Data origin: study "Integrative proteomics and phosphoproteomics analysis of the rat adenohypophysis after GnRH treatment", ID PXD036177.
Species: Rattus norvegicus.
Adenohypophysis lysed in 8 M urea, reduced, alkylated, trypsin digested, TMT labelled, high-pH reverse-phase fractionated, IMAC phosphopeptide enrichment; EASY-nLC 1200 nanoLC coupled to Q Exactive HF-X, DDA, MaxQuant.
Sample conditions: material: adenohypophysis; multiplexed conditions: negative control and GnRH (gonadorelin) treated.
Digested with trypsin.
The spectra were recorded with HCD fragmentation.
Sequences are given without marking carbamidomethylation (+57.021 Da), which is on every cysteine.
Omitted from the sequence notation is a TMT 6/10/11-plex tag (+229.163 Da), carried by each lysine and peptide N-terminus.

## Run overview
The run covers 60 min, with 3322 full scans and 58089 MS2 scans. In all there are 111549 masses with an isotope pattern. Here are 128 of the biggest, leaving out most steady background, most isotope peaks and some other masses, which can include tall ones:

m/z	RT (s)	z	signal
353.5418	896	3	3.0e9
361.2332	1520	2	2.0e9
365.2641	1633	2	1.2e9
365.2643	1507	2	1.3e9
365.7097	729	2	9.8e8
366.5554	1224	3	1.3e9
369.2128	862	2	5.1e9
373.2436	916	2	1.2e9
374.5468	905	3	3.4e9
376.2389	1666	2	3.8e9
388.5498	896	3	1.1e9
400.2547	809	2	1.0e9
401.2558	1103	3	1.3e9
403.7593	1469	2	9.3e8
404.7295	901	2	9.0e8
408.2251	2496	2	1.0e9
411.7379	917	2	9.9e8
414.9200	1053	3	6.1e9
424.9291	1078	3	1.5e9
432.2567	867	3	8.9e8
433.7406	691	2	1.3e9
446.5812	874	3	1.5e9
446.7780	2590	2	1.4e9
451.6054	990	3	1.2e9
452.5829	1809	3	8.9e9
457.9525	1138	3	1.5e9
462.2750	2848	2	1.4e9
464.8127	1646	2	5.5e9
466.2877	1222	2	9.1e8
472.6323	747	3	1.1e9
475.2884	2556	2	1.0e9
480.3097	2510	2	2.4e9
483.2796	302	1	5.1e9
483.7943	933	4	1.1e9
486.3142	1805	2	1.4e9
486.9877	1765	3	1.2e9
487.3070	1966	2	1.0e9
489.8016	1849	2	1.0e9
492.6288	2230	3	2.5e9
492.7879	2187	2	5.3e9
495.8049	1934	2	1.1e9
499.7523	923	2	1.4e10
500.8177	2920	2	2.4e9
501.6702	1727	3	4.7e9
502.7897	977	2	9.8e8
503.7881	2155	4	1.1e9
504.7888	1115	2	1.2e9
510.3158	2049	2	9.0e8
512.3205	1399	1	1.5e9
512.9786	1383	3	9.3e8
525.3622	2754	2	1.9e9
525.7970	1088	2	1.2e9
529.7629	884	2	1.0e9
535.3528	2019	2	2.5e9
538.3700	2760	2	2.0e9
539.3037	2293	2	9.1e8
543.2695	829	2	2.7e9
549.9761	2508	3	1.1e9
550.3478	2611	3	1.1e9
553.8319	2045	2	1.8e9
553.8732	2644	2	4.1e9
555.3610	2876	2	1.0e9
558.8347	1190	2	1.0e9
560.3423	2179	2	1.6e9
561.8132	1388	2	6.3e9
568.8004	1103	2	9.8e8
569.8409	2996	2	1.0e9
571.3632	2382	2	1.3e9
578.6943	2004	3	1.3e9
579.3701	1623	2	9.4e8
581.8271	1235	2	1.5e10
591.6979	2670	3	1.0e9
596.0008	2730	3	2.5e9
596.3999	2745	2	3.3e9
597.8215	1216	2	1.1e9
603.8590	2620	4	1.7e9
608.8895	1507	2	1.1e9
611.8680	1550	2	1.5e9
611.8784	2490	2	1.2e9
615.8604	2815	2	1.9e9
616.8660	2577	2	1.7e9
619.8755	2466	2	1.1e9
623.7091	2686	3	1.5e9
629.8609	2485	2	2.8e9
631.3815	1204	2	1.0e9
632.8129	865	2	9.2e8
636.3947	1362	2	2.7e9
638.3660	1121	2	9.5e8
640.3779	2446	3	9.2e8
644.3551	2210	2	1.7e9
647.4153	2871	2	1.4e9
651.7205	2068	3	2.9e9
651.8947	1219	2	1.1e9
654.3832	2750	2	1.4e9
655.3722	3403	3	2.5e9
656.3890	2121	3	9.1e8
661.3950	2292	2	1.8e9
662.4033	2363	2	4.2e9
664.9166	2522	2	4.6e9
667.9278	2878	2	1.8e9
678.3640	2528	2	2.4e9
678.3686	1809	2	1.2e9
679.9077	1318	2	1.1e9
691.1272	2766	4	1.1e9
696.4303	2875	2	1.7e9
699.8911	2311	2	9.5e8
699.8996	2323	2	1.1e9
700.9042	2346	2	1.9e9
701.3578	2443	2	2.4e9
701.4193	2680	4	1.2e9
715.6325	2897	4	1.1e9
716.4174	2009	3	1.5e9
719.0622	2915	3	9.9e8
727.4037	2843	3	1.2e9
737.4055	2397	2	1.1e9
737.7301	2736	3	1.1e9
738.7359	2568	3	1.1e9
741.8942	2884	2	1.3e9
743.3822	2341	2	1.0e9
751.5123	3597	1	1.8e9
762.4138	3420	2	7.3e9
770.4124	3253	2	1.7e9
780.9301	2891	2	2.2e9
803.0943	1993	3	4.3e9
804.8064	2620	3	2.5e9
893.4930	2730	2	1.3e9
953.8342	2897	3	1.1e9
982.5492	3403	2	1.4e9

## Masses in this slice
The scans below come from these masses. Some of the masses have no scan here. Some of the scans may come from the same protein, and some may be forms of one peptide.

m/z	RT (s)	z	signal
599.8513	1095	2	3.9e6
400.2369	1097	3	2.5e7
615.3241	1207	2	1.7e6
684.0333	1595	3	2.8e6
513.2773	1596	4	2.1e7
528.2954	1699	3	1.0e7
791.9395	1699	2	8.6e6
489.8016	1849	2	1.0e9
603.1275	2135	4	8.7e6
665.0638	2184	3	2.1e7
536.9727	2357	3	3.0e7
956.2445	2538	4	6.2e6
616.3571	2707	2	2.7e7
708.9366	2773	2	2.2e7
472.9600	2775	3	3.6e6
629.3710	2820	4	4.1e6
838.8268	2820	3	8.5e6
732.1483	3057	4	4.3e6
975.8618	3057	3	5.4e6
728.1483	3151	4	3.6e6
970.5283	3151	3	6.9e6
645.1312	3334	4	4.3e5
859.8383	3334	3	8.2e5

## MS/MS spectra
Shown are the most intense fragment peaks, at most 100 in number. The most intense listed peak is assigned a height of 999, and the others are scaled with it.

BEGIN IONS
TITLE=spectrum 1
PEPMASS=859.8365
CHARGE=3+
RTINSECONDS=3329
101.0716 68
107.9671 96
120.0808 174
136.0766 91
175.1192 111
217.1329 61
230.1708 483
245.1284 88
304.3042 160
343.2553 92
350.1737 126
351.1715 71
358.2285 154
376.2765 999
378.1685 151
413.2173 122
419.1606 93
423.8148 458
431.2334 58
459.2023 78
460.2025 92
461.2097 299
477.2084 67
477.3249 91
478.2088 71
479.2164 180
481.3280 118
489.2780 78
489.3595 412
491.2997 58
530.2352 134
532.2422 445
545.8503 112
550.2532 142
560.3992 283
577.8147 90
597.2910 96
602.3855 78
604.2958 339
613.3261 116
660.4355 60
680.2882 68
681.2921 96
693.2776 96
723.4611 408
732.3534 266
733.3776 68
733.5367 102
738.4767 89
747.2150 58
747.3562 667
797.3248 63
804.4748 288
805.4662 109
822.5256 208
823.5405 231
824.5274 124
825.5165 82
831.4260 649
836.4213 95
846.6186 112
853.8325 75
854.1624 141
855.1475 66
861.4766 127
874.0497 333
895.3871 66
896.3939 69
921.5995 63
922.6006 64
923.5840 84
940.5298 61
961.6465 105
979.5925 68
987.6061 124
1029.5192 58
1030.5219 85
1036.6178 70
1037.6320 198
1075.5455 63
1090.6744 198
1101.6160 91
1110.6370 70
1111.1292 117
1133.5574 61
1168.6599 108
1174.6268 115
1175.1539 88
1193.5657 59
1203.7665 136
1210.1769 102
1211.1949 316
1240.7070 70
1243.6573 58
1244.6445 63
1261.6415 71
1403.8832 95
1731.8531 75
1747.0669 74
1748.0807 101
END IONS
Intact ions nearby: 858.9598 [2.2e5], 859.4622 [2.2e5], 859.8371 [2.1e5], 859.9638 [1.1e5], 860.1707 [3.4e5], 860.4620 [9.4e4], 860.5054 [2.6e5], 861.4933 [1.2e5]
Annotated peaks: 376.2765 y1+ +K, 733.5367 y2+ +K, 846.6186 y3+ +L, 423.8148 y3++, 961.6465 y4+ +D, 481.3280 y4++, 1090.6744 y5+ +E, 545.8503 y5++, 1203.7665 y6+ +I, 602.3855 y6++, 1403.8832 y8+ +SL, 825.5165 y10++ +FV, 1747.0669 y11+ +P, 874.0497 y11++, 923.5840 y12++ +V, 987.6061 y13++ +Q, 1110.6370 y15++ +MD, 358.2285 b1+ +Q, 489.2780 b2+ +M, 604.2958 b3+ +D, 732.3534 b4+ +Q, 831.4260 b5+ +V, 1075.5455 b7+ +PF, 1174.6268 b8+ +V, 1261.6415 b9+ +S, 1731.8531 b13+, 1101.6160 b15++ +LK, 1036.6178 y14-NH3++, 1243.6573 b9-H2O+, 853.8325 p-H2O+++, 854.1624 p-NH3+++, 101.0716 imm. Q, 120.0808 imm. F, 230.1708 cleaved tag, 1111.1292 y15++ isotope, 1748.0807 y11+ isotope
Interpretation: QMDQVPFVSLIEDLKK [99%]

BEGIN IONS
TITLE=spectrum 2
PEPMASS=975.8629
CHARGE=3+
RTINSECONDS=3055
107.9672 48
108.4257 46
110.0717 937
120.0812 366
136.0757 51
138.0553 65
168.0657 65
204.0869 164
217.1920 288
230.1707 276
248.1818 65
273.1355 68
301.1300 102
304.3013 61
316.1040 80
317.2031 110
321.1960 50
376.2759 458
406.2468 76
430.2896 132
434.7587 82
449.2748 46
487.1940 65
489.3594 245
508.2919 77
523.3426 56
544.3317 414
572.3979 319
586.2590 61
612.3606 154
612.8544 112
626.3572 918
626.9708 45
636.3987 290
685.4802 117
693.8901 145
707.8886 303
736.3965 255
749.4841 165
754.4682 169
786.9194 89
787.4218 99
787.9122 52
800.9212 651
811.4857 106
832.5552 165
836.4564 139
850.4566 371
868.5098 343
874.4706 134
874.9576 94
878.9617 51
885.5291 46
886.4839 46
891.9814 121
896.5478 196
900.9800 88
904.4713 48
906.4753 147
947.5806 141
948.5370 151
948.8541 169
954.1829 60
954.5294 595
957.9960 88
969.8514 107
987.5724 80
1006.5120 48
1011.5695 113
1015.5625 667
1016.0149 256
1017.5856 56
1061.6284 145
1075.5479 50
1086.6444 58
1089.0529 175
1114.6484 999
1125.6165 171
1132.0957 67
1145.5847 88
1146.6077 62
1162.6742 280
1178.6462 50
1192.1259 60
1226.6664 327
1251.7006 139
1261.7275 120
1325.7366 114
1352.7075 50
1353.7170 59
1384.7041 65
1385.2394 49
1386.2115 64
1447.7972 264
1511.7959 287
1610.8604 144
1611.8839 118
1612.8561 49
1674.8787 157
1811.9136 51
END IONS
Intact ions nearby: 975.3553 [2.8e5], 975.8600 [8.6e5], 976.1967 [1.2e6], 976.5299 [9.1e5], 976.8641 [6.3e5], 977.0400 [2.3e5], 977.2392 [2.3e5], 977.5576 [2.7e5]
Annotated peaks: 376.2759 y1+ +K, 489.3594 y2+ +L, 636.3987 y3+ +M[+15.9949], 749.4841 y4+ +I, 896.5478 y5+ +F, 1011.5695 y6+ +D, 1125.6165 y7+ +N, 1226.6664 y8+ +T, 1325.7366 y9+ +V, 1511.7959 y11+ +GE, 1674.8787 y12+ +Y, 1811.9136 y13+ +H, 906.4753 y13++, 317.2031 b1+ +S, 430.2896 b2+ +I, 544.3317 b3+ +N, 754.4682 b5+ +PL, 811.4857 b6+ +G, 868.5098 b7+ +G, 1015.5625 b8+ +F, 1114.6484 b9+ +V, 1251.7006 b10+ +H, 626.3572 b10++, 707.8886 b11++ +Y, 736.3965 b12++ +G, 800.9212 b13++ +E, 850.4566 b14++ +V, 900.9800 b15++ +T, 957.9960 b16++ +N, 1089.0529 b18++ +DF, 1145.5847 b19++ +I, 572.3979 y3-CH4SO+, 685.4802 y4-CH4SO+, 832.5552 y5-CH4SO+, 947.5806 y6-CH4SO+, 1162.6742 y8-CH4SO+, 1447.7972 y11-CH4SO+, 1610.8604 y12-CH4SO+, 874.4706 y13-CH4SO++, 891.9814 b15-H2O++, 1006.5120 b17-H2O++, 954.5294 p-CH4SO+++, 969.8514 p-H2O+++, 273.1355 internal-HY-CO, 301.1300 internal-HY, 487.1940 internal-HYGE, 110.0717 imm. H, 120.0812 imm. F, 136.0757 imm. Y, 230.1707 cleaved tag
Interpretation: SINPLGGFVHYGEVTNDFIM[+15.9949]LK [99%]

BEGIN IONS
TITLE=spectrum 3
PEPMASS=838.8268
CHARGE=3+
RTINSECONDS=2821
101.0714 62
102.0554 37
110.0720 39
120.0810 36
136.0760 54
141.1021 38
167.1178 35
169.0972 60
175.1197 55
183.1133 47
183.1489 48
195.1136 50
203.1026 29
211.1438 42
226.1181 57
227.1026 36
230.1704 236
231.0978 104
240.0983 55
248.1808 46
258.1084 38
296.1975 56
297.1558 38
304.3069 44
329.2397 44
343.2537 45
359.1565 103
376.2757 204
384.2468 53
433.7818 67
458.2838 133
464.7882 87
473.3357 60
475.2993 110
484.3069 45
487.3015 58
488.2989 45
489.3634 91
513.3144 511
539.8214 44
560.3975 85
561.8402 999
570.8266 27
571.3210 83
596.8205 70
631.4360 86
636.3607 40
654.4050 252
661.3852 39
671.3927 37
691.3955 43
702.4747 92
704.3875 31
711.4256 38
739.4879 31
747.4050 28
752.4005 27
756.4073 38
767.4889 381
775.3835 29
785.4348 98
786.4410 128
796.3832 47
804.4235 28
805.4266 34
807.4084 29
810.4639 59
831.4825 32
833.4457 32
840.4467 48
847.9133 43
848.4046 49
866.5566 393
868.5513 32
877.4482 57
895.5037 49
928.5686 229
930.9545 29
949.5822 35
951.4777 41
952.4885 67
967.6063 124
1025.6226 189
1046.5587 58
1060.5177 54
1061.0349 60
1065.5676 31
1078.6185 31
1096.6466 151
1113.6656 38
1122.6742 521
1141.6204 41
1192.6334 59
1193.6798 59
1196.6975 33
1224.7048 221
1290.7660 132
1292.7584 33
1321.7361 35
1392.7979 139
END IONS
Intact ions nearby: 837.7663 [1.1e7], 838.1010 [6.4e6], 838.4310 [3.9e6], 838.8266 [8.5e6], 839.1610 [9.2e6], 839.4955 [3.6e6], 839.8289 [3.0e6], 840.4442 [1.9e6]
Annotated peaks: 376.2757 y1+ +K, 489.3634 y2+ +L, 560.3975 y3+ +A, 631.4360 y4+ +A, 702.4747 y5+ +A, 928.5686 y7+ +PE, 464.7882 y7++, 1025.6226 y8+ +P, 513.3144 y8++, 1122.6742 y9+ +P, 561.8402 y9++, 1290.7660 y11+ +PA, 329.2397 b1+ +V, 458.2838 b2+ +E, 654.4050 b4+ +PV, 767.4889 b5+ +L, 866.5566 b6+ +V, 967.6063 b7+ +T, 1096.6466 b8+ +E, 1224.7048 b9+ +Q, 1392.7979 b11+ +PA, 141.1021 internal-PA-CO, 167.1178 internal-PP-CO, 169.0972 internal-PA, 195.1136 internal-PP, 203.1026 internal-TE-CO, 226.1181 internal-QP, 227.1026 internal-EP, 231.0978 internal-TE, 240.0983 internal-EQ-H2O, 258.1084 internal-EQ, 297.1558 internal-QPA, 359.1565 internal-TEQ, 101.0714 imm. Q, 102.0554 imm. E, 230.1704 cleaved tag
Interpretation: VEPVLVTEQPAPPPEAAALK [99%]

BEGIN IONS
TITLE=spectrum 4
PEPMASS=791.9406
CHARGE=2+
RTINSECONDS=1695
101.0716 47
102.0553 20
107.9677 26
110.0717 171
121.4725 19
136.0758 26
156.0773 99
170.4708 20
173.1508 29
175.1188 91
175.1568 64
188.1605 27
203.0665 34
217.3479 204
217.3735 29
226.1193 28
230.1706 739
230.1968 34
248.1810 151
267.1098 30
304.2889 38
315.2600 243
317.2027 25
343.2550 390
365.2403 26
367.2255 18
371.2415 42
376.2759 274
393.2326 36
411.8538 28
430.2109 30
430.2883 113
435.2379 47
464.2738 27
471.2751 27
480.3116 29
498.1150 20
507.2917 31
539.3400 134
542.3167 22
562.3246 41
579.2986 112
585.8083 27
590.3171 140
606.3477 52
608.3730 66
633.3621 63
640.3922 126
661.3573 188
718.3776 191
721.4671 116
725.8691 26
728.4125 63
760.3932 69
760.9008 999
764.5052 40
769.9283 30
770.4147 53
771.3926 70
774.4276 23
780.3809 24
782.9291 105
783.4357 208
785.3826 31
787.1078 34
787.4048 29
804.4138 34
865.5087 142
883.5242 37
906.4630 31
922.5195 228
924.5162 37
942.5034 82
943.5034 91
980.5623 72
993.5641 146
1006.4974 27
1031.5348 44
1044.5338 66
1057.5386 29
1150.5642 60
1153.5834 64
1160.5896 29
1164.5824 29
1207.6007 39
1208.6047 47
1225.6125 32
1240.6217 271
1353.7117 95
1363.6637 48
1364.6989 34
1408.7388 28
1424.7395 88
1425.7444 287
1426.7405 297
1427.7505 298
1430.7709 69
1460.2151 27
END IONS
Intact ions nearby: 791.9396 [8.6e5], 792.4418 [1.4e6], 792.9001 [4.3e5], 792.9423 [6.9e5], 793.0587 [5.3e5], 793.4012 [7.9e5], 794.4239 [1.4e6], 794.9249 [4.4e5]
Annotated peaks: 376.2759 y1+ +K, 539.3400 y2+ +Y, 640.3922 y3+ +T, 865.5087 y5+ +PQ, 922.5195 y6+ +G, 993.5641 y7+ +A, 1153.5834 y8+ +C, 1240.6217 y9+ +S, 343.2550 b1+ +I, 430.2883 b2+ +S, 590.3171 b3+ +C, 661.3573 b4+ +A, 718.3776 b5+ +G, 943.5034 b7+ +PQ, 1044.5338 b8+ +T, 1207.6007 b9+ +Y, 315.2600 a1+, 562.3246 a3+, 633.3621 a4+, 782.9291 p-H2O++, 783.4357 p-NH3++, 226.1193 internal-AGP, 101.0716 imm. Q, 136.0758 imm. Y, 230.1706 cleaved tag, 1208.6047 b9+ isotope
Interpretation: ISCAGPQTYK [99%]

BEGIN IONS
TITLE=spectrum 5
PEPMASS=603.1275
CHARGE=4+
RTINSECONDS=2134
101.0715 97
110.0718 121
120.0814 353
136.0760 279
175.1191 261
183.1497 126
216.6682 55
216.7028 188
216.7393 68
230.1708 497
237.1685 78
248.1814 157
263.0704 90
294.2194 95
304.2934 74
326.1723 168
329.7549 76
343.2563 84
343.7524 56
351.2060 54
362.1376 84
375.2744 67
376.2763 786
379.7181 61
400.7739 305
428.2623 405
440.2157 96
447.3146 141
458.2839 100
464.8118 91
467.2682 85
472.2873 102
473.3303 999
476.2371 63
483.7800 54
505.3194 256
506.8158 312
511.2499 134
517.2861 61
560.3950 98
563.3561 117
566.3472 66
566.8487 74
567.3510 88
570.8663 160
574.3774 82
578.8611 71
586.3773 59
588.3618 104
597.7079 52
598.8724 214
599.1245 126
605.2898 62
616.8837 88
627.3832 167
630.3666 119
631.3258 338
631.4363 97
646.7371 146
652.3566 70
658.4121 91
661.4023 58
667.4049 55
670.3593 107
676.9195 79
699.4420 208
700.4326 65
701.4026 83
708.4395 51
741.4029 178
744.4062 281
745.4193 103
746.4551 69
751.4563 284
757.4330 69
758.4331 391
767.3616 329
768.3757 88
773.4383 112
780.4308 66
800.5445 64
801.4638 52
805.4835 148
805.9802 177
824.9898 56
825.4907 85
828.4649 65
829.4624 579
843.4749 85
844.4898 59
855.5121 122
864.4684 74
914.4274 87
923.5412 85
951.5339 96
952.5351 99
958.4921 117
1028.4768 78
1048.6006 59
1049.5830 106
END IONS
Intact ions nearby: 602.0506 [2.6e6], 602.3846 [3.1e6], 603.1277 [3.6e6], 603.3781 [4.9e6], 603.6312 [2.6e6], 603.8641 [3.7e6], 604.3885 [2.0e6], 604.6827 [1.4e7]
Annotated peaks: 175.1191 y1+ +R, 472.2873 y4+ +PSI, 464.8118 y6++ +VK, 578.8611 y8++ +VE, 699.4420 y10++ +LQ, 805.4835 y12++ +PD, 294.2194 b1++ +K, 343.7524 b2++ +V, 800.5445 b3+ +N, 400.7739 b3++, 506.8158 b5++ +PD, 563.3561 b6++ +L, 627.3832 b7++ +Q, 676.9195 b8++ +V, 646.7371 b11+++ +EVK, 598.8724 p-NH3++++, 101.0715 imm. Q, 230.1708 cleaved tag, 599.1245 p-NH3++++ isotope, 805.9802 y12++ isotope
Interpretation: KVNPDLQVEVKPSIR [99%]

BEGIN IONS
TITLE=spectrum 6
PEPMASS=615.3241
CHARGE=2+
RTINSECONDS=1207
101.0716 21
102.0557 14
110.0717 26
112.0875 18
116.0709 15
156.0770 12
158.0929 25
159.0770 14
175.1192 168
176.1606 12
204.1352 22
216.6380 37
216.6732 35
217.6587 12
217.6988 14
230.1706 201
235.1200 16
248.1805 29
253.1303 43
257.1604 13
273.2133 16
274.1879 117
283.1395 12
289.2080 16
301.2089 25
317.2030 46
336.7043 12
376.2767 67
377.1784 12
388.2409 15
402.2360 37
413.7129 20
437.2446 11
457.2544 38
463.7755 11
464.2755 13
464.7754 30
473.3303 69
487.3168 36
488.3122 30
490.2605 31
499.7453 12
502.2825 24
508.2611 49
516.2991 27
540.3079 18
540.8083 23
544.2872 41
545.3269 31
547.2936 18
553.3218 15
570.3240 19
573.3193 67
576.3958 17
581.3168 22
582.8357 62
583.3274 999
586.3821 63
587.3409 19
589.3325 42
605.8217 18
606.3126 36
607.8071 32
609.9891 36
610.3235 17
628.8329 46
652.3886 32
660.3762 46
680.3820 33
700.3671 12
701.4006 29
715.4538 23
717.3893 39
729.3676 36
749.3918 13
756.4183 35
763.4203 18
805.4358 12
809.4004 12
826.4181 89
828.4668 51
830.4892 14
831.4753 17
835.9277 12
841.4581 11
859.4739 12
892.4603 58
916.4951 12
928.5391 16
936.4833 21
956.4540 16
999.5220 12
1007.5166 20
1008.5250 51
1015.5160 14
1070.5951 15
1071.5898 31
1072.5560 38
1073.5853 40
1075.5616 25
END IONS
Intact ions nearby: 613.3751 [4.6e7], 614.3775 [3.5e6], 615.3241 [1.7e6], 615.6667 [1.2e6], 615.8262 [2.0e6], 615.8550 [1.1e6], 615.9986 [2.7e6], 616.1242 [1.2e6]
Annotated peaks: 175.1192 y1+ +R, 274.1879 y2+ +V, 317.2030 b1+ +S, 581.3168 b3+ +TY, 680.3820 b4+ +V, 956.4540 b6+ +M[+15.9949]E, 158.0929 y1-NH3+, 257.1604 y2-NH3+, 763.4203 b5-CH4SO+, 809.4004 b5-H2O+, 892.4603 b6-CH4SO+, 289.2080 a1+, 553.3218 a3+, 652.3886 a4+, 583.3274 p-CH4SO++, 102.0557 imm. E, 112.0875 imm. R-NH3, 230.1706 cleaved tag
Interpretation: STYVM[+15.9949]EVR [90%]
Probable co-eluting peptide: RANENSNIQVLSDR [z=3] - 377.1784 y3+, 490.2605 y4+, 589.3325 y5+, 717.3893 y6+, 1015.5160 b7+

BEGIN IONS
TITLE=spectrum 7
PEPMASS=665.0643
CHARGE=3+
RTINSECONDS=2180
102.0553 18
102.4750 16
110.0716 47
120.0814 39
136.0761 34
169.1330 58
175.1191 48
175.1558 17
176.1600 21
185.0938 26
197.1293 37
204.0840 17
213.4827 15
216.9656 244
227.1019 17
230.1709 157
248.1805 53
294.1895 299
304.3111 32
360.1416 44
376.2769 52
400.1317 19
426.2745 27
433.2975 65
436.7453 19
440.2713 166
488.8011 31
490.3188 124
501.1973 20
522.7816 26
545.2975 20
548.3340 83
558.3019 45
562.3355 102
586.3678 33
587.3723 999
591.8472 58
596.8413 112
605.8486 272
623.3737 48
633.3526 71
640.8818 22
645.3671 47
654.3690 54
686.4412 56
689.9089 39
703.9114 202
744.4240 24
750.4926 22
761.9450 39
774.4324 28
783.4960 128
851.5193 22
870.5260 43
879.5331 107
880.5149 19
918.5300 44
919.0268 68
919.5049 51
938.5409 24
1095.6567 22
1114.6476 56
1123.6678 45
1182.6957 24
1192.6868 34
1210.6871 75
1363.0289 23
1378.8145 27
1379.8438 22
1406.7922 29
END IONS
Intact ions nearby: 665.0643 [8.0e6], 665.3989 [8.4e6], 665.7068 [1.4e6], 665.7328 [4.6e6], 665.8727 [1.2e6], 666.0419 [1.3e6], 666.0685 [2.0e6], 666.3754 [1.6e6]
Annotated peaks: 376.2769 y1+ +K, 433.2975 y2+ +G, 490.3188 y3+ +G, 587.3723 y4+ +P, 294.1895 y4++, 686.4412 y5+ +V, 783.4960 y6+ +P, 870.5260 y7+ +S, 1114.6476 y9+ +PF, 750.4926 b2+ +KY, 879.5331 b3+ +E, 440.2713 b3++, 488.8011 b4++ +P, 562.3355 b5++ +F, 1210.6871 b6+ +S, 605.8486 b6++, 654.3690 b7++ +P, 703.9114 b8++ +V, 1192.6868 b6-H2O+, 596.8413 b6-H2O++, 645.3671 b7-H2O++, 1182.6957 a6+, 169.1330 internal-PV-CO, 185.0938 internal-SP, 197.1293 internal-PV, 227.1019 internal-EP, 102.0553 imm. E, 120.0814 imm. F, 136.0761 imm. Y, 230.1709 cleaved tag
Interpretation: KYEPFSPVPGGK [99%]

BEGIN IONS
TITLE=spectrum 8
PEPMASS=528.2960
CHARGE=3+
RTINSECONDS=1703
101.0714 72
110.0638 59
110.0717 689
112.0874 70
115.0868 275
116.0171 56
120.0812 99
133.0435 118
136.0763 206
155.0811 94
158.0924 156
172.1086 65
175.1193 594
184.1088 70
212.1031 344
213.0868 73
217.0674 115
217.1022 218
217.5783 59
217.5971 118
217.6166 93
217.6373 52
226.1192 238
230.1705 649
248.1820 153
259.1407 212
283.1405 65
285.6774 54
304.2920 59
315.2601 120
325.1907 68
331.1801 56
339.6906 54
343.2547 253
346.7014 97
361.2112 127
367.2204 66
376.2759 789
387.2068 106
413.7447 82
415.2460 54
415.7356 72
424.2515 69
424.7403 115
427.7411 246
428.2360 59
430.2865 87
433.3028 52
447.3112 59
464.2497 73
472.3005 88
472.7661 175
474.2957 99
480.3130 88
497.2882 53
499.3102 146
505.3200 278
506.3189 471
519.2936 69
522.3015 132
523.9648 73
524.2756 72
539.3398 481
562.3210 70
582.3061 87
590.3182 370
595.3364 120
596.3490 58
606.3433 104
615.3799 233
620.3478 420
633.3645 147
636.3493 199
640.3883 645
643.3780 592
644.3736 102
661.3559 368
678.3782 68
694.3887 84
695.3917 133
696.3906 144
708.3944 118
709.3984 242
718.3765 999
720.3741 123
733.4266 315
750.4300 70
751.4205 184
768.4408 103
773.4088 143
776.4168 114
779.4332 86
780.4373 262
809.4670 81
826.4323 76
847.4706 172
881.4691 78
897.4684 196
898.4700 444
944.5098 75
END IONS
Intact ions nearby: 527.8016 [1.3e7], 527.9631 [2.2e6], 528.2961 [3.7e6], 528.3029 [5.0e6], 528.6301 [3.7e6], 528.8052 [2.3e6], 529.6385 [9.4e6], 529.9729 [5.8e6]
Same neutral mass as scan 4, in a different charge state and at about the same time. Recurring here: that scan's b1+, b2+, b3+, b4+, b5+, y1+, y2+ and y3+.
Annotated peaks: 376.2759 y1+ +K, 539.3398 y2+ +Y, 640.3883 y3+ +T, 768.4408 y4+ +Q, 343.2547 b1+ +I, 430.2865 b2+ +S, 590.3182 b3+ +C, 661.3559 b4+ +A, 718.3765 b5+ +G, 750.4300 y4-H2O+, 751.4205 y4-NH3+, 424.2515 y5-H2O++, 424.7403 y5-NH3++, 315.2601 a1+, 562.3210 a3+, 633.3645 a4+, 226.1192 internal-AGP, 283.1405 internal-GPQ, 101.0714 imm. Q, 133.0435 imm. C(cam), 136.0763 imm. Y, 230.1705 cleaved tag
Interpretation: ISCAGPQTYK [99%]

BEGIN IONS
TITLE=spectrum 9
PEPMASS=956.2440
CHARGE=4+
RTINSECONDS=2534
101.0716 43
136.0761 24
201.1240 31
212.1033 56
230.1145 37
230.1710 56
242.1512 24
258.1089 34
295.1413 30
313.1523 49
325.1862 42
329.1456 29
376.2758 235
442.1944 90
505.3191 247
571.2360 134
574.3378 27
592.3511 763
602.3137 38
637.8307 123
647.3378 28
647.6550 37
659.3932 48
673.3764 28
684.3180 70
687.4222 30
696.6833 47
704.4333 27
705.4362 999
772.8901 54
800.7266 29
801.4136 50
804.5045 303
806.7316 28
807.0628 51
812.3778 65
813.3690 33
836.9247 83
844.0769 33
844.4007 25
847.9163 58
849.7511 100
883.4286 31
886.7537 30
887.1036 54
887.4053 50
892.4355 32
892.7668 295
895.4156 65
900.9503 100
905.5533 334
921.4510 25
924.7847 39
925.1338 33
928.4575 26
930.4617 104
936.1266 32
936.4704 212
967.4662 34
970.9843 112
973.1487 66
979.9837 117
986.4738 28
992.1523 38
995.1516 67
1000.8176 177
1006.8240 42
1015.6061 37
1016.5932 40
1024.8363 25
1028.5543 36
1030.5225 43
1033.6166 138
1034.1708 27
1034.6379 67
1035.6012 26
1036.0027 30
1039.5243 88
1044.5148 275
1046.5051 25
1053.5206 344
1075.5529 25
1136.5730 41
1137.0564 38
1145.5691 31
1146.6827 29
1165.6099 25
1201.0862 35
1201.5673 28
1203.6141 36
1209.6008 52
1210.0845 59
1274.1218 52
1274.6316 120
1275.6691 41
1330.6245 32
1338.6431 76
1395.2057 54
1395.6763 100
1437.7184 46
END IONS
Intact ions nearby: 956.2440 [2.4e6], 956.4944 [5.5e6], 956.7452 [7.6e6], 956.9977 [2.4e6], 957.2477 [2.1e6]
Annotated peaks: 376.2758 y1+ +K, 505.3191 y2+ +E, 592.3511 y3+ +S, 705.4362 y4+ +I, 804.5045 y5+ +V, 905.5533 y6+ +T, 1033.6166 y7+ +Q, 1146.6827 y8+ +L, 1075.5529 y17++, 673.3764 b4+, 1028.5543 b7+ +QLN, 1165.6099 b8+ +H, 647.3378 b9++ +Q, 772.8901 b11++ +NH, 836.9247 b12++ +Q, 900.9503 b13++ +Q, 936.4704 b14++ +A, 979.9837 b15++ +S, 1053.5206 b16++ +F, 1145.5691 b18++ +PS, 1209.6008 b19++ +Q, 806.7316 b19+++, 1274.1218 b20++ +E, 849.7511 b20+++, 1338.6431 b21++ +E, 892.7668 b21+++, 930.4617 b22+++ +L, 973.1487 b23+++ +Q, 1006.8240 b24+++ +T, 574.3378 y3-H2O+, 687.4222 y4-H2O+, 1015.6061 y7-H2O+, 1016.5932 y7-NH3+, 1275.6691 b9-H2O+, 892.4355 b13-NH3++, 970.9843 b15-H2O++, 1044.5148 b16-H2O++, 1136.5730 b18-H2O++, 1137.0564 b18-NH3++, 1201.0862 b19-NH3++, 201.1240 internal-TV, 212.1033 internal-QT-H2O, 230.1145 internal-QT, 242.1512 internal-QL, 258.1089 internal-EQ, 295.1413 internal-PSQ-H2O, 313.1523 internal-PSQ, 442.1944 internal-PSQE, 571.2360 internal-PSQEE, 684.3180 internal-PSQEEL, 101.0716 imm. Q, 230.1710 cleaved tag, 807.0628 b19+++ isotope, 1274.6316 b20++ isotope
Interpretation: SQVEQLNHQNHQQASFPSQEELQTVISEK [99%]

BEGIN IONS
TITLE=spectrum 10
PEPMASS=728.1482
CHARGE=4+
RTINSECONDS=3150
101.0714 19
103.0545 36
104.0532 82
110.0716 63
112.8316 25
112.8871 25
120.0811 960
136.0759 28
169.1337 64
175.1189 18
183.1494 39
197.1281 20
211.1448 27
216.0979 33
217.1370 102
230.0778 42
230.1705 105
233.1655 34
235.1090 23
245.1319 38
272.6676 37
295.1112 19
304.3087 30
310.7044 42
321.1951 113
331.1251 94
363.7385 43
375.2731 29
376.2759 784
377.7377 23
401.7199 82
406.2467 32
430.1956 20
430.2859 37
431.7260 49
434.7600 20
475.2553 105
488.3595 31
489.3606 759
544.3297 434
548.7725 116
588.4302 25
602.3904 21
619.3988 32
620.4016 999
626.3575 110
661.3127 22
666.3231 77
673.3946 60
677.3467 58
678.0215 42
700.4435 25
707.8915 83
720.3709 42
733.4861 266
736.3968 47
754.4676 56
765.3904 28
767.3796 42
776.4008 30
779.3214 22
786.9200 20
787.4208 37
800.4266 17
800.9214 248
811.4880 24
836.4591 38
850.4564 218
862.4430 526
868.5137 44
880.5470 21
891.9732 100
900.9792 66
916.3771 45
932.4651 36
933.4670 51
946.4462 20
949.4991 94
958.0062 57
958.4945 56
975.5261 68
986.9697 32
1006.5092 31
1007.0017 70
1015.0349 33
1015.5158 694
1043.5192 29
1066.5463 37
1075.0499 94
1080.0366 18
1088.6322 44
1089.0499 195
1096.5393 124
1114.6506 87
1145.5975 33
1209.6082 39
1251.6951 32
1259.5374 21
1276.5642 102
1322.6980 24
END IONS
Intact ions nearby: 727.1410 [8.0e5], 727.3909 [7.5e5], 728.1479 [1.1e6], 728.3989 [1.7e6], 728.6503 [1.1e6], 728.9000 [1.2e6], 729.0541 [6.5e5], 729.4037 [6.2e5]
Relative to scan 2, the neutral mass is about 16.00 Da lighter. Shared peaks include scan 2's b13++, b14++, b15++, b16++, b18++, b19++, y1+ and y2+. Shifted by that mass: scan 2's y3+ to 620.4016, y4+ to 733.4861, y5+ to 880.5470.
Annotated peaks: 376.2759 y1+ +K, 489.3606 y2+ +L, 620.4016 y3+ +M, 310.7044 y3++, 733.4861 y4+ +I, 880.5470 y5+ +F, 430.2859 b2+ +SI, 544.3297 b3+ +N, 754.4676 b5+ +PL, 811.4880 b6+ +G, 868.5137 b7+ +G, 1114.6506 b9+ +FV, 626.3575 b10++ +H, 707.8915 b11++ +Y, 736.3968 b12++ +G, 800.9214 b13++ +E, 850.4564 b14++ +V, 900.9792 b15++ +T, 958.0062 b16++ +N, 1015.5158 b17++ +D, 1089.0499 b18++ +F, 1145.5975 b19++ +I, 602.3904 y3-H2O+, 891.9732 b15-H2O++, 1006.5092 b17-H2O++, 1007.0017 b17-NH3++, 1080.0366 b18-H2O++, 183.1494 internal-PL-CO, 211.1448 internal-PL, 216.0979 internal-TN, 217.1370 internal-IM-CO, 230.0778 internal-ND, 245.1319 internal-IM, 331.1251 internal-TND, 430.1956 internal-VTND, 104.0532 imm. M, 110.0716 imm. H, 120.0811 imm. F, 136.0759 imm. Y, 230.1705 cleaved tag
Interpretation: SINPLGGFVHYGEVTNDFIMLK [99%]
Probable co-eluting peptide: LAMQEFM[+15.9949]ILPVGAESFR [z=3] - 175.1189 y1+, 666.3231 y6+, 673.3946 b4+, 765.3904 y7+, 862.4430 y8+, 949.4991 b6+, 975.5261 y9+, 1096.5393 b7+

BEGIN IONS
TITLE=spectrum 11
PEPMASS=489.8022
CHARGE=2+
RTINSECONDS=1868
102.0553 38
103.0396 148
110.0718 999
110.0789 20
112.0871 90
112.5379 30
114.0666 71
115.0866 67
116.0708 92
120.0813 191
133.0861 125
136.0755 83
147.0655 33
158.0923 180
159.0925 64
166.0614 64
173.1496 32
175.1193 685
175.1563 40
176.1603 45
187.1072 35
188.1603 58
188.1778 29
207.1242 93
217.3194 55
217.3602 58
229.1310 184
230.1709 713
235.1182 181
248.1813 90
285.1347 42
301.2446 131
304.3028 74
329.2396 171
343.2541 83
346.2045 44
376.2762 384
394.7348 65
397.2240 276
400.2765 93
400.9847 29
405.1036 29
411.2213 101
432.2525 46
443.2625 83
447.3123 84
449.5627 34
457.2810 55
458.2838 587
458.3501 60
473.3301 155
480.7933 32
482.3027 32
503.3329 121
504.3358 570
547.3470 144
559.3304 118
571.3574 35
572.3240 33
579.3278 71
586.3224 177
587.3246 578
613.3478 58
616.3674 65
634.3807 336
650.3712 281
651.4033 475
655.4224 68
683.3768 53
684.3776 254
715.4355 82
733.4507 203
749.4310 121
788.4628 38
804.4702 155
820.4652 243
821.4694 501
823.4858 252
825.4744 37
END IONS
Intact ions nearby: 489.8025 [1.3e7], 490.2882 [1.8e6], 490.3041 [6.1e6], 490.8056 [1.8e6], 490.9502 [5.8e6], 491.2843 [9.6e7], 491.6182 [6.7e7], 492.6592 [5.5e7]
Annotated peaks: 175.1193 y1+ +R, 432.2525 y4+ +SVA, 579.3278 y5+ +F, 650.3712 y6+ +A, 329.2396 b1+ +V, 400.2765 b2+ +A, 547.3470 b3+ +F, 634.3807 b4+ +S, 733.4507 b5+ +V, 158.0923 y1-NH3+, 229.1310 y2-NH3+, 616.3674 b4-H2O+, 715.4355 b5-H2O+, 301.2446 a1+, 480.7933 p-H2O++, 112.0871 imm. R-NH3, 120.0813 imm. F, 230.1709 cleaved tag
Interpretation: VAFSVAR [85%]

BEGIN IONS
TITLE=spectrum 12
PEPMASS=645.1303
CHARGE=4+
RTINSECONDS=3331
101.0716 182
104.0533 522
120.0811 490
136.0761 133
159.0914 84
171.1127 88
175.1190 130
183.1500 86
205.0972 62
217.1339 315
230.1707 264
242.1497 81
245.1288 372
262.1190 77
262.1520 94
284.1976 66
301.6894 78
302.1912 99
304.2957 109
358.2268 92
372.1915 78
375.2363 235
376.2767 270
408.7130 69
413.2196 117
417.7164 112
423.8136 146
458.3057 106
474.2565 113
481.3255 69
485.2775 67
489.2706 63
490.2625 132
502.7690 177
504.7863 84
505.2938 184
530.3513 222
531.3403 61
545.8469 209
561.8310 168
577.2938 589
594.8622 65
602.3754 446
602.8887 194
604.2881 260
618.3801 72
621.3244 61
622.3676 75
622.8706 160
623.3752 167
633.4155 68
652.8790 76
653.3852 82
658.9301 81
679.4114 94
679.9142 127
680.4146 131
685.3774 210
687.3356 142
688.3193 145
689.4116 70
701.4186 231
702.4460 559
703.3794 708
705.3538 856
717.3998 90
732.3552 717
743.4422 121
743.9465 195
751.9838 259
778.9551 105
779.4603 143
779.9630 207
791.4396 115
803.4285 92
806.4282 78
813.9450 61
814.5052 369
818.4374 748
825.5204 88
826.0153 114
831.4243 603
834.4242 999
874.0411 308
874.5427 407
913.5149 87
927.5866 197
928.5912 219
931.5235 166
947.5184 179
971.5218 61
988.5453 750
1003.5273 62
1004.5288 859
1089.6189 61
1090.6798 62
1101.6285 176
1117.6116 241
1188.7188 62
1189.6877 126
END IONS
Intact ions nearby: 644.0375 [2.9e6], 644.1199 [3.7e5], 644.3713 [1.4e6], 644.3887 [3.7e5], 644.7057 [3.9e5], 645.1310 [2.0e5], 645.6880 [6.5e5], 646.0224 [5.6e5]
The same neutral mass as scan 1, in a different charge state and at about the same time. Shared peaks include that scan's b15++, y1+, y3++, y4++, y5+, y5++, y10++ and y11++.
Annotated peaks: 376.2767 y1+ +K, 423.8136 y3++ +LK, 481.3255 y4++ +D, 1090.6798 y5+ +E, 545.8469 y5++, 658.9301 y7++ +LI, 702.4460 y8++ +S, 751.9838 y9++ +V, 825.5204 y10++ +F, 874.0411 y11++ +P, 358.2268 b1+ +Q, 489.2706 b2+ +M, 604.2881 b3+ +D, 732.3552 b4+ +Q, 831.4243 b5+ +V, 1101.6285 b15++, 803.4285 a5+, 101.0716 imm. Q, 104.0533 imm. M, 120.0811 imm. F, 230.1707 cleaved tag, 826.0153 y10++ isotope, 874.5427 y11++ isotope
Interpretation: QMDQVPFVSLIEDLKK [99%]

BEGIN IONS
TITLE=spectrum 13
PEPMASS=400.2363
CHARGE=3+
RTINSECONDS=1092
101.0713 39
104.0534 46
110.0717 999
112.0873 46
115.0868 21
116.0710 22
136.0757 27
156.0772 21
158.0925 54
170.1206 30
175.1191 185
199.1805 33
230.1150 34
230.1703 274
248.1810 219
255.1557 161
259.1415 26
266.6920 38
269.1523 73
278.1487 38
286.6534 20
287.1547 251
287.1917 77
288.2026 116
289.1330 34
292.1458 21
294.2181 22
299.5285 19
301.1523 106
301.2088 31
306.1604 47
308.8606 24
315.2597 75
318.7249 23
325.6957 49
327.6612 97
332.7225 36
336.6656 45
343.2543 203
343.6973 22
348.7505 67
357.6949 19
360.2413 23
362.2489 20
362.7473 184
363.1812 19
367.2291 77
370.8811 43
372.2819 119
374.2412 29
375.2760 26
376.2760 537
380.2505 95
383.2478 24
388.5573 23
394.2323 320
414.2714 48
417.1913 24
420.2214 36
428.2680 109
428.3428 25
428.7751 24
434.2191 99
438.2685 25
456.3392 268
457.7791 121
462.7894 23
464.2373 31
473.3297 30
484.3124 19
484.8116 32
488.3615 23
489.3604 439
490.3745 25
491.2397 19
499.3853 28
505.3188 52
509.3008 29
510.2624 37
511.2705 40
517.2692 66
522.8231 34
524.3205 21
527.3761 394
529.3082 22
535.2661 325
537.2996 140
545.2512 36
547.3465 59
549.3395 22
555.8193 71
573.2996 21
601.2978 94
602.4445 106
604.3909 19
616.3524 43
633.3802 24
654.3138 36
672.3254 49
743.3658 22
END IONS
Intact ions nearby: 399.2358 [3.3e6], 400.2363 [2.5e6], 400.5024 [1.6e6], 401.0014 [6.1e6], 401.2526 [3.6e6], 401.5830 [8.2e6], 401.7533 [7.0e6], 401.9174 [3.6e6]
Annotated peaks: 175.1191 y1+ +R, 306.1604 y2+ +M, 434.2191 y3+ +Q, 535.2661 y4+ +T, 672.3254 y5+ +H, 336.6656 y5++, 743.3658 y6+ +A, 343.2543 b1+ +I, 456.3392 b2+ +I, 527.3761 b3+ +A, 332.7225 b4++ +H, 383.2478 b5++ +T, 158.0925 y1-NH3+, 289.1330 y2-NH3+, 417.1913 y3-NH3+, 654.3138 y5-H2O+, 327.6612 y5-H2O++, 363.1812 y6-H2O++, 374.2412 b5-H2O++, 438.2685 b6-H2O++, 315.2597 a1+, 428.3428 a2+, 499.3853 a3+, 394.2323 p-H2O+++, 230.1150 internal-TQ, 101.0713 imm. Q, 104.0534 imm. M, 110.0717 imm. H, 112.0873 imm. R-NH3, 230.1703 cleaved tag
Interpretation: IIAHTQMR [99%]

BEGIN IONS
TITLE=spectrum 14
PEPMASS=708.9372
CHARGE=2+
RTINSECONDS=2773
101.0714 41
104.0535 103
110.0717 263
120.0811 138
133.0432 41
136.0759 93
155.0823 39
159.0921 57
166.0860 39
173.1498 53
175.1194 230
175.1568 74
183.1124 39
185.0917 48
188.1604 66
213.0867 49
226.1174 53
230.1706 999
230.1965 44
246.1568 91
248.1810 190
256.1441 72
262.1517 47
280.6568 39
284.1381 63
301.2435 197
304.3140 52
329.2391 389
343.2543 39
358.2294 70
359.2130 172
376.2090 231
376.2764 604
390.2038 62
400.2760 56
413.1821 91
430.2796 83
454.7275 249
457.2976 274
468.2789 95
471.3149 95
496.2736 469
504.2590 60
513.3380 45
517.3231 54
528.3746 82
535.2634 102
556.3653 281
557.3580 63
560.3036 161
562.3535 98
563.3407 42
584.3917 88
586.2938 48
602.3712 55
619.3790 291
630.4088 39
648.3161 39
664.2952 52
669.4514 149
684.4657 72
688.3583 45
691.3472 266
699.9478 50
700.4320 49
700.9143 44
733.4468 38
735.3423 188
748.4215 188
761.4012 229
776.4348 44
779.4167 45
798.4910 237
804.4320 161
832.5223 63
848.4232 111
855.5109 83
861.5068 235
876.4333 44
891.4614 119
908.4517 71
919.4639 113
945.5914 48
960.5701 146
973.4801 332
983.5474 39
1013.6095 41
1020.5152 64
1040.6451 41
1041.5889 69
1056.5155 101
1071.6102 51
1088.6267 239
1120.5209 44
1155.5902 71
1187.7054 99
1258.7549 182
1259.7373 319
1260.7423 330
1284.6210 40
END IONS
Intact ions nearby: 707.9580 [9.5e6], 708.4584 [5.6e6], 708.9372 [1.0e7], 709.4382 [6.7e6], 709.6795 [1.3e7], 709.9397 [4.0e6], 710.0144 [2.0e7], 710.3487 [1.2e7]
Annotated peaks: 376.2764 y1+ +K, 562.3535 y2+ +W, 619.3790 y3+ +G, 748.4215 y4+ +E, 861.5068 y5+ +L, 960.5701 y6+ +V, 1088.6267 y7+ +Q, 329.2391 b1+ +V, 457.2976 b2+ +Q, 556.3653 b3+ +V, 669.4514 b4+ +L, 798.4910 b5+ +E, 855.5109 b6+ +G, 1041.5889 b7+ +W, 1071.6102 y7-NH3+, 301.2435 a1+, 528.3746 a3+, 700.4320 p-NH3++, 101.0714 imm. Q, 159.0921 imm. W, 230.1706 cleaved tag
Interpretation: VQVLEGWK [99%]
Probable co-eluting peptide: EHPWEVM[+15.9949]PDLYFYR [z=3] - 175.1194 y1+, 496.2736 b2+, 648.3161 y4+, 761.4012 y5+, 908.4517 b5+, 973.4801 y7+, 1120.5209 y8+

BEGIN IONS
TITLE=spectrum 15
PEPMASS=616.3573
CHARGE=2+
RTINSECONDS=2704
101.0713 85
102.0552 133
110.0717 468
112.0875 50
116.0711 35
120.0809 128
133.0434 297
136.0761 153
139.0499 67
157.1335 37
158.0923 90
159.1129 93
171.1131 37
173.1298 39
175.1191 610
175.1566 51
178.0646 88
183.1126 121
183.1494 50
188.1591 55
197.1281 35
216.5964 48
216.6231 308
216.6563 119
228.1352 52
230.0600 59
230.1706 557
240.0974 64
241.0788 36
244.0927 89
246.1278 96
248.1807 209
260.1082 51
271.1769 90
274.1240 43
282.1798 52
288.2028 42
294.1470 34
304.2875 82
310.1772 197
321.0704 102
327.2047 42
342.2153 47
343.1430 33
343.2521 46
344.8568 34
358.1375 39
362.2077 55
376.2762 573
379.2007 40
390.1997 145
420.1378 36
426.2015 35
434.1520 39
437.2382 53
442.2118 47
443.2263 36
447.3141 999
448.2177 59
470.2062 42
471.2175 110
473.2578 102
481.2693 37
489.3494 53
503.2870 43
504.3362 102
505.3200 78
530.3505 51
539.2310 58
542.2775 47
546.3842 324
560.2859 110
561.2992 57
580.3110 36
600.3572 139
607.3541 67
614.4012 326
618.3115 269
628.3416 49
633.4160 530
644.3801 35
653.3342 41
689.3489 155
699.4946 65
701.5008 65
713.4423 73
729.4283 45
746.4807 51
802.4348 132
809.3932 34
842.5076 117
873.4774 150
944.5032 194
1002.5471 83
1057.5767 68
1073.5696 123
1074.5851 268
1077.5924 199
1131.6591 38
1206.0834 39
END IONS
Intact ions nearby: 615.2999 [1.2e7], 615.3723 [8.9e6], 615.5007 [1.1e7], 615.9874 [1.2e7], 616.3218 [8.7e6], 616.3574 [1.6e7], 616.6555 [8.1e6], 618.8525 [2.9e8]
Annotated peaks: 175.1191 y1+ +R, 288.2028 y2+ +L, 614.4012 y6+, 729.4283 y7+ +D, 842.5076 y8+ +L, 390.1997 b1+ +C, 503.2870 b2+ +L, 618.3115 b3+ +D, 689.3489 b4+ +A, 802.4348 b5+ +L, 873.4774 b6+ +A, 944.5032 b7+ +A, 1057.5767 b8+ +L, 158.0923 y1-NH3+, 271.1769 y2-NH3+, 342.2153 y3-NH3+, 362.2077 a1+, 607.3541 p-H2O++, 327.2047 internal-ALAA, 112.0875 imm. R-NH3, 133.0434 imm. C(cam), 230.1706 cleaved tag
Interpretation: CLDALAALR [99%]

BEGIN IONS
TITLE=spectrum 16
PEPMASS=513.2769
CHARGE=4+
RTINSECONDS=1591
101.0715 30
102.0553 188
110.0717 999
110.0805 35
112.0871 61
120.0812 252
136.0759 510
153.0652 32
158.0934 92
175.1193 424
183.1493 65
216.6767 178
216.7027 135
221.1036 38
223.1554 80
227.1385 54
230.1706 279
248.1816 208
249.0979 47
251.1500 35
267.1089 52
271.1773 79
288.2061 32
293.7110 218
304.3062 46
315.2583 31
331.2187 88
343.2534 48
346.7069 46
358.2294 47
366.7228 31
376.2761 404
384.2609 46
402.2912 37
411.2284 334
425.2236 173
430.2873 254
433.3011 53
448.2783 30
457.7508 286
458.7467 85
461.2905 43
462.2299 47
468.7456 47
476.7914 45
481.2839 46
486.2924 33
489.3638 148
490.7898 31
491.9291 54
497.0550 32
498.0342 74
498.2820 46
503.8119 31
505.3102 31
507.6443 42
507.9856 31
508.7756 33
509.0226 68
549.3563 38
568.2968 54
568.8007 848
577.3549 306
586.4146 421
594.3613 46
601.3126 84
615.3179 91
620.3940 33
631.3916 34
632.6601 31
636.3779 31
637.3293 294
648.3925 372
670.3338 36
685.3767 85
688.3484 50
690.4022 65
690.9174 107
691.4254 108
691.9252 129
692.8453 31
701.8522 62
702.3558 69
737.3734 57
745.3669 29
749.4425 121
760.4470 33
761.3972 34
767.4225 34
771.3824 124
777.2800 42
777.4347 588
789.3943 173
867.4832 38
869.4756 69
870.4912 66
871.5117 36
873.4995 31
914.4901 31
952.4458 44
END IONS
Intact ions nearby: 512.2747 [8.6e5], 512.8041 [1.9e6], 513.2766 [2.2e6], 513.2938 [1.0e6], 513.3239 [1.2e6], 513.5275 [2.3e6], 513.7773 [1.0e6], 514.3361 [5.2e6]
Annotated peaks: 175.1193 y1+ +R, 346.7069 y3++ +CK, 411.2284 y4++ +E, 468.7456 y5++ +D, 568.8007 y7++ +IS, 637.3293 y8++ +H, 425.2236 y8+++, 701.8522 y9++ +E, 737.3734 y10++ +A, 331.2187 b1+ +T, 430.2873 b2+ +V, 577.3549 b3+ +F, 648.3925 b4+ +A, 777.4347 b5+ +E, 914.4901 b6+ +H, 457.7508 b6++, 615.3179 b9++ +ISD, 158.0934 y1-NH3+, 692.8453 y9-H2O++, 402.2912 a2+, 549.3563 a3+, 620.3940 a4+, 749.4425 a5+, 508.7756 p-H2O++++, 509.0226 p-NH3++++, 223.1554 internal-HI-CO, 249.0979 internal-EH-H2O, 251.1500 internal-HI, 267.1089 internal-EH, 102.0553 imm. E, 110.0717 imm. H, 112.0871 imm. R-NH3, 120.0812 imm. F, 230.1706 cleaved tag, 702.3558 y9++ isotope
Interpretation: TVFAEHISDECKR [99%]

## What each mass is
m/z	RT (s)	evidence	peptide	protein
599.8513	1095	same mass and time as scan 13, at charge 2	IIAHTQMR	Rpl3
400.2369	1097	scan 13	IIAHTQMR	Rpl3
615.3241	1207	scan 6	STYVM[+15.9949]EVR	Ktn1
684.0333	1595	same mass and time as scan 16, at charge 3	TVFAEHISDECKR	Rpl3
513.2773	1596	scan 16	TVFAEHISDECKR	Rpl3
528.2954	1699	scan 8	ISCAGPQTYK	Zfr
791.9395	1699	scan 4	ISCAGPQTYK	Zfr
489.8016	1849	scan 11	VAFSVAR	Rpl3
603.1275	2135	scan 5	KVNPDLQVEVKPSIR	Zfr
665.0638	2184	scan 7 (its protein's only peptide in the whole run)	KYEPFSPVPGGK	Cfhr1 (rests on one peptide)
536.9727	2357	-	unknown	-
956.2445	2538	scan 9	SQVEQLNHQNHQQASFPSQEELQTVISEK	Ktn1
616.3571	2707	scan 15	CLDALAALR	Zfr
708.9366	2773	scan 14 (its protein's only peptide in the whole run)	VQVLEGWK	Nqo1 (rests on one peptide)
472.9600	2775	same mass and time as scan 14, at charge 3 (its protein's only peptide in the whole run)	VQVLEGWK	Nqo1 (rests on one peptide)
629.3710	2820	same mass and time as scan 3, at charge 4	VEPVLVTEQPAPPPEAAALK	Ktn1
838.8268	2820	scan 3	VEPVLVTEQPAPPPEAAALK	Ktn1
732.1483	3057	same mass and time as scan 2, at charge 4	SINPLGGFVHYGEVTNDFIM[+15.9949]LK	Rpl3
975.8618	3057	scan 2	SINPLGGFVHYGEVTNDFIM[+15.9949]LK	Rpl3
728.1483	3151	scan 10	SINPLGGFVHYGEVTNDFIMLK	Rpl3
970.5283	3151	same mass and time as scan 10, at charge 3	SINPLGGFVHYGEVTNDFIMLK	Rpl3
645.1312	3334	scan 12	QMDQVPFVSLIEDLKK	Ktn1
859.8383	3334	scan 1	QMDQVPFVSLIEDLKK	Ktn1

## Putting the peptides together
- Scans 1, 3, 6, 9 and 12: 4 peptides of Kinectin 1 (Ktn1, A0A8I6A4W2). These scans cover residues 143-162, 788-803, 950-978 and 1195-1202 of its 1325 residues.
- Scans 2, 10, 11, 13 and 16: 4 peptides of Large ribosomal subunit protein uL3 (Rpl3, P21531). These scans cover residues 104-116, 162-169, 262-268 and 313-334 of its 403 residues.
- Scans 4, 5, 8 and 15: 3 peptides of Zinc finger RNA-binding protein (Zfr, A0A8L2RAI7). These scans cover residues 346-355, 621-635 and 907-915 of its 1082 residues.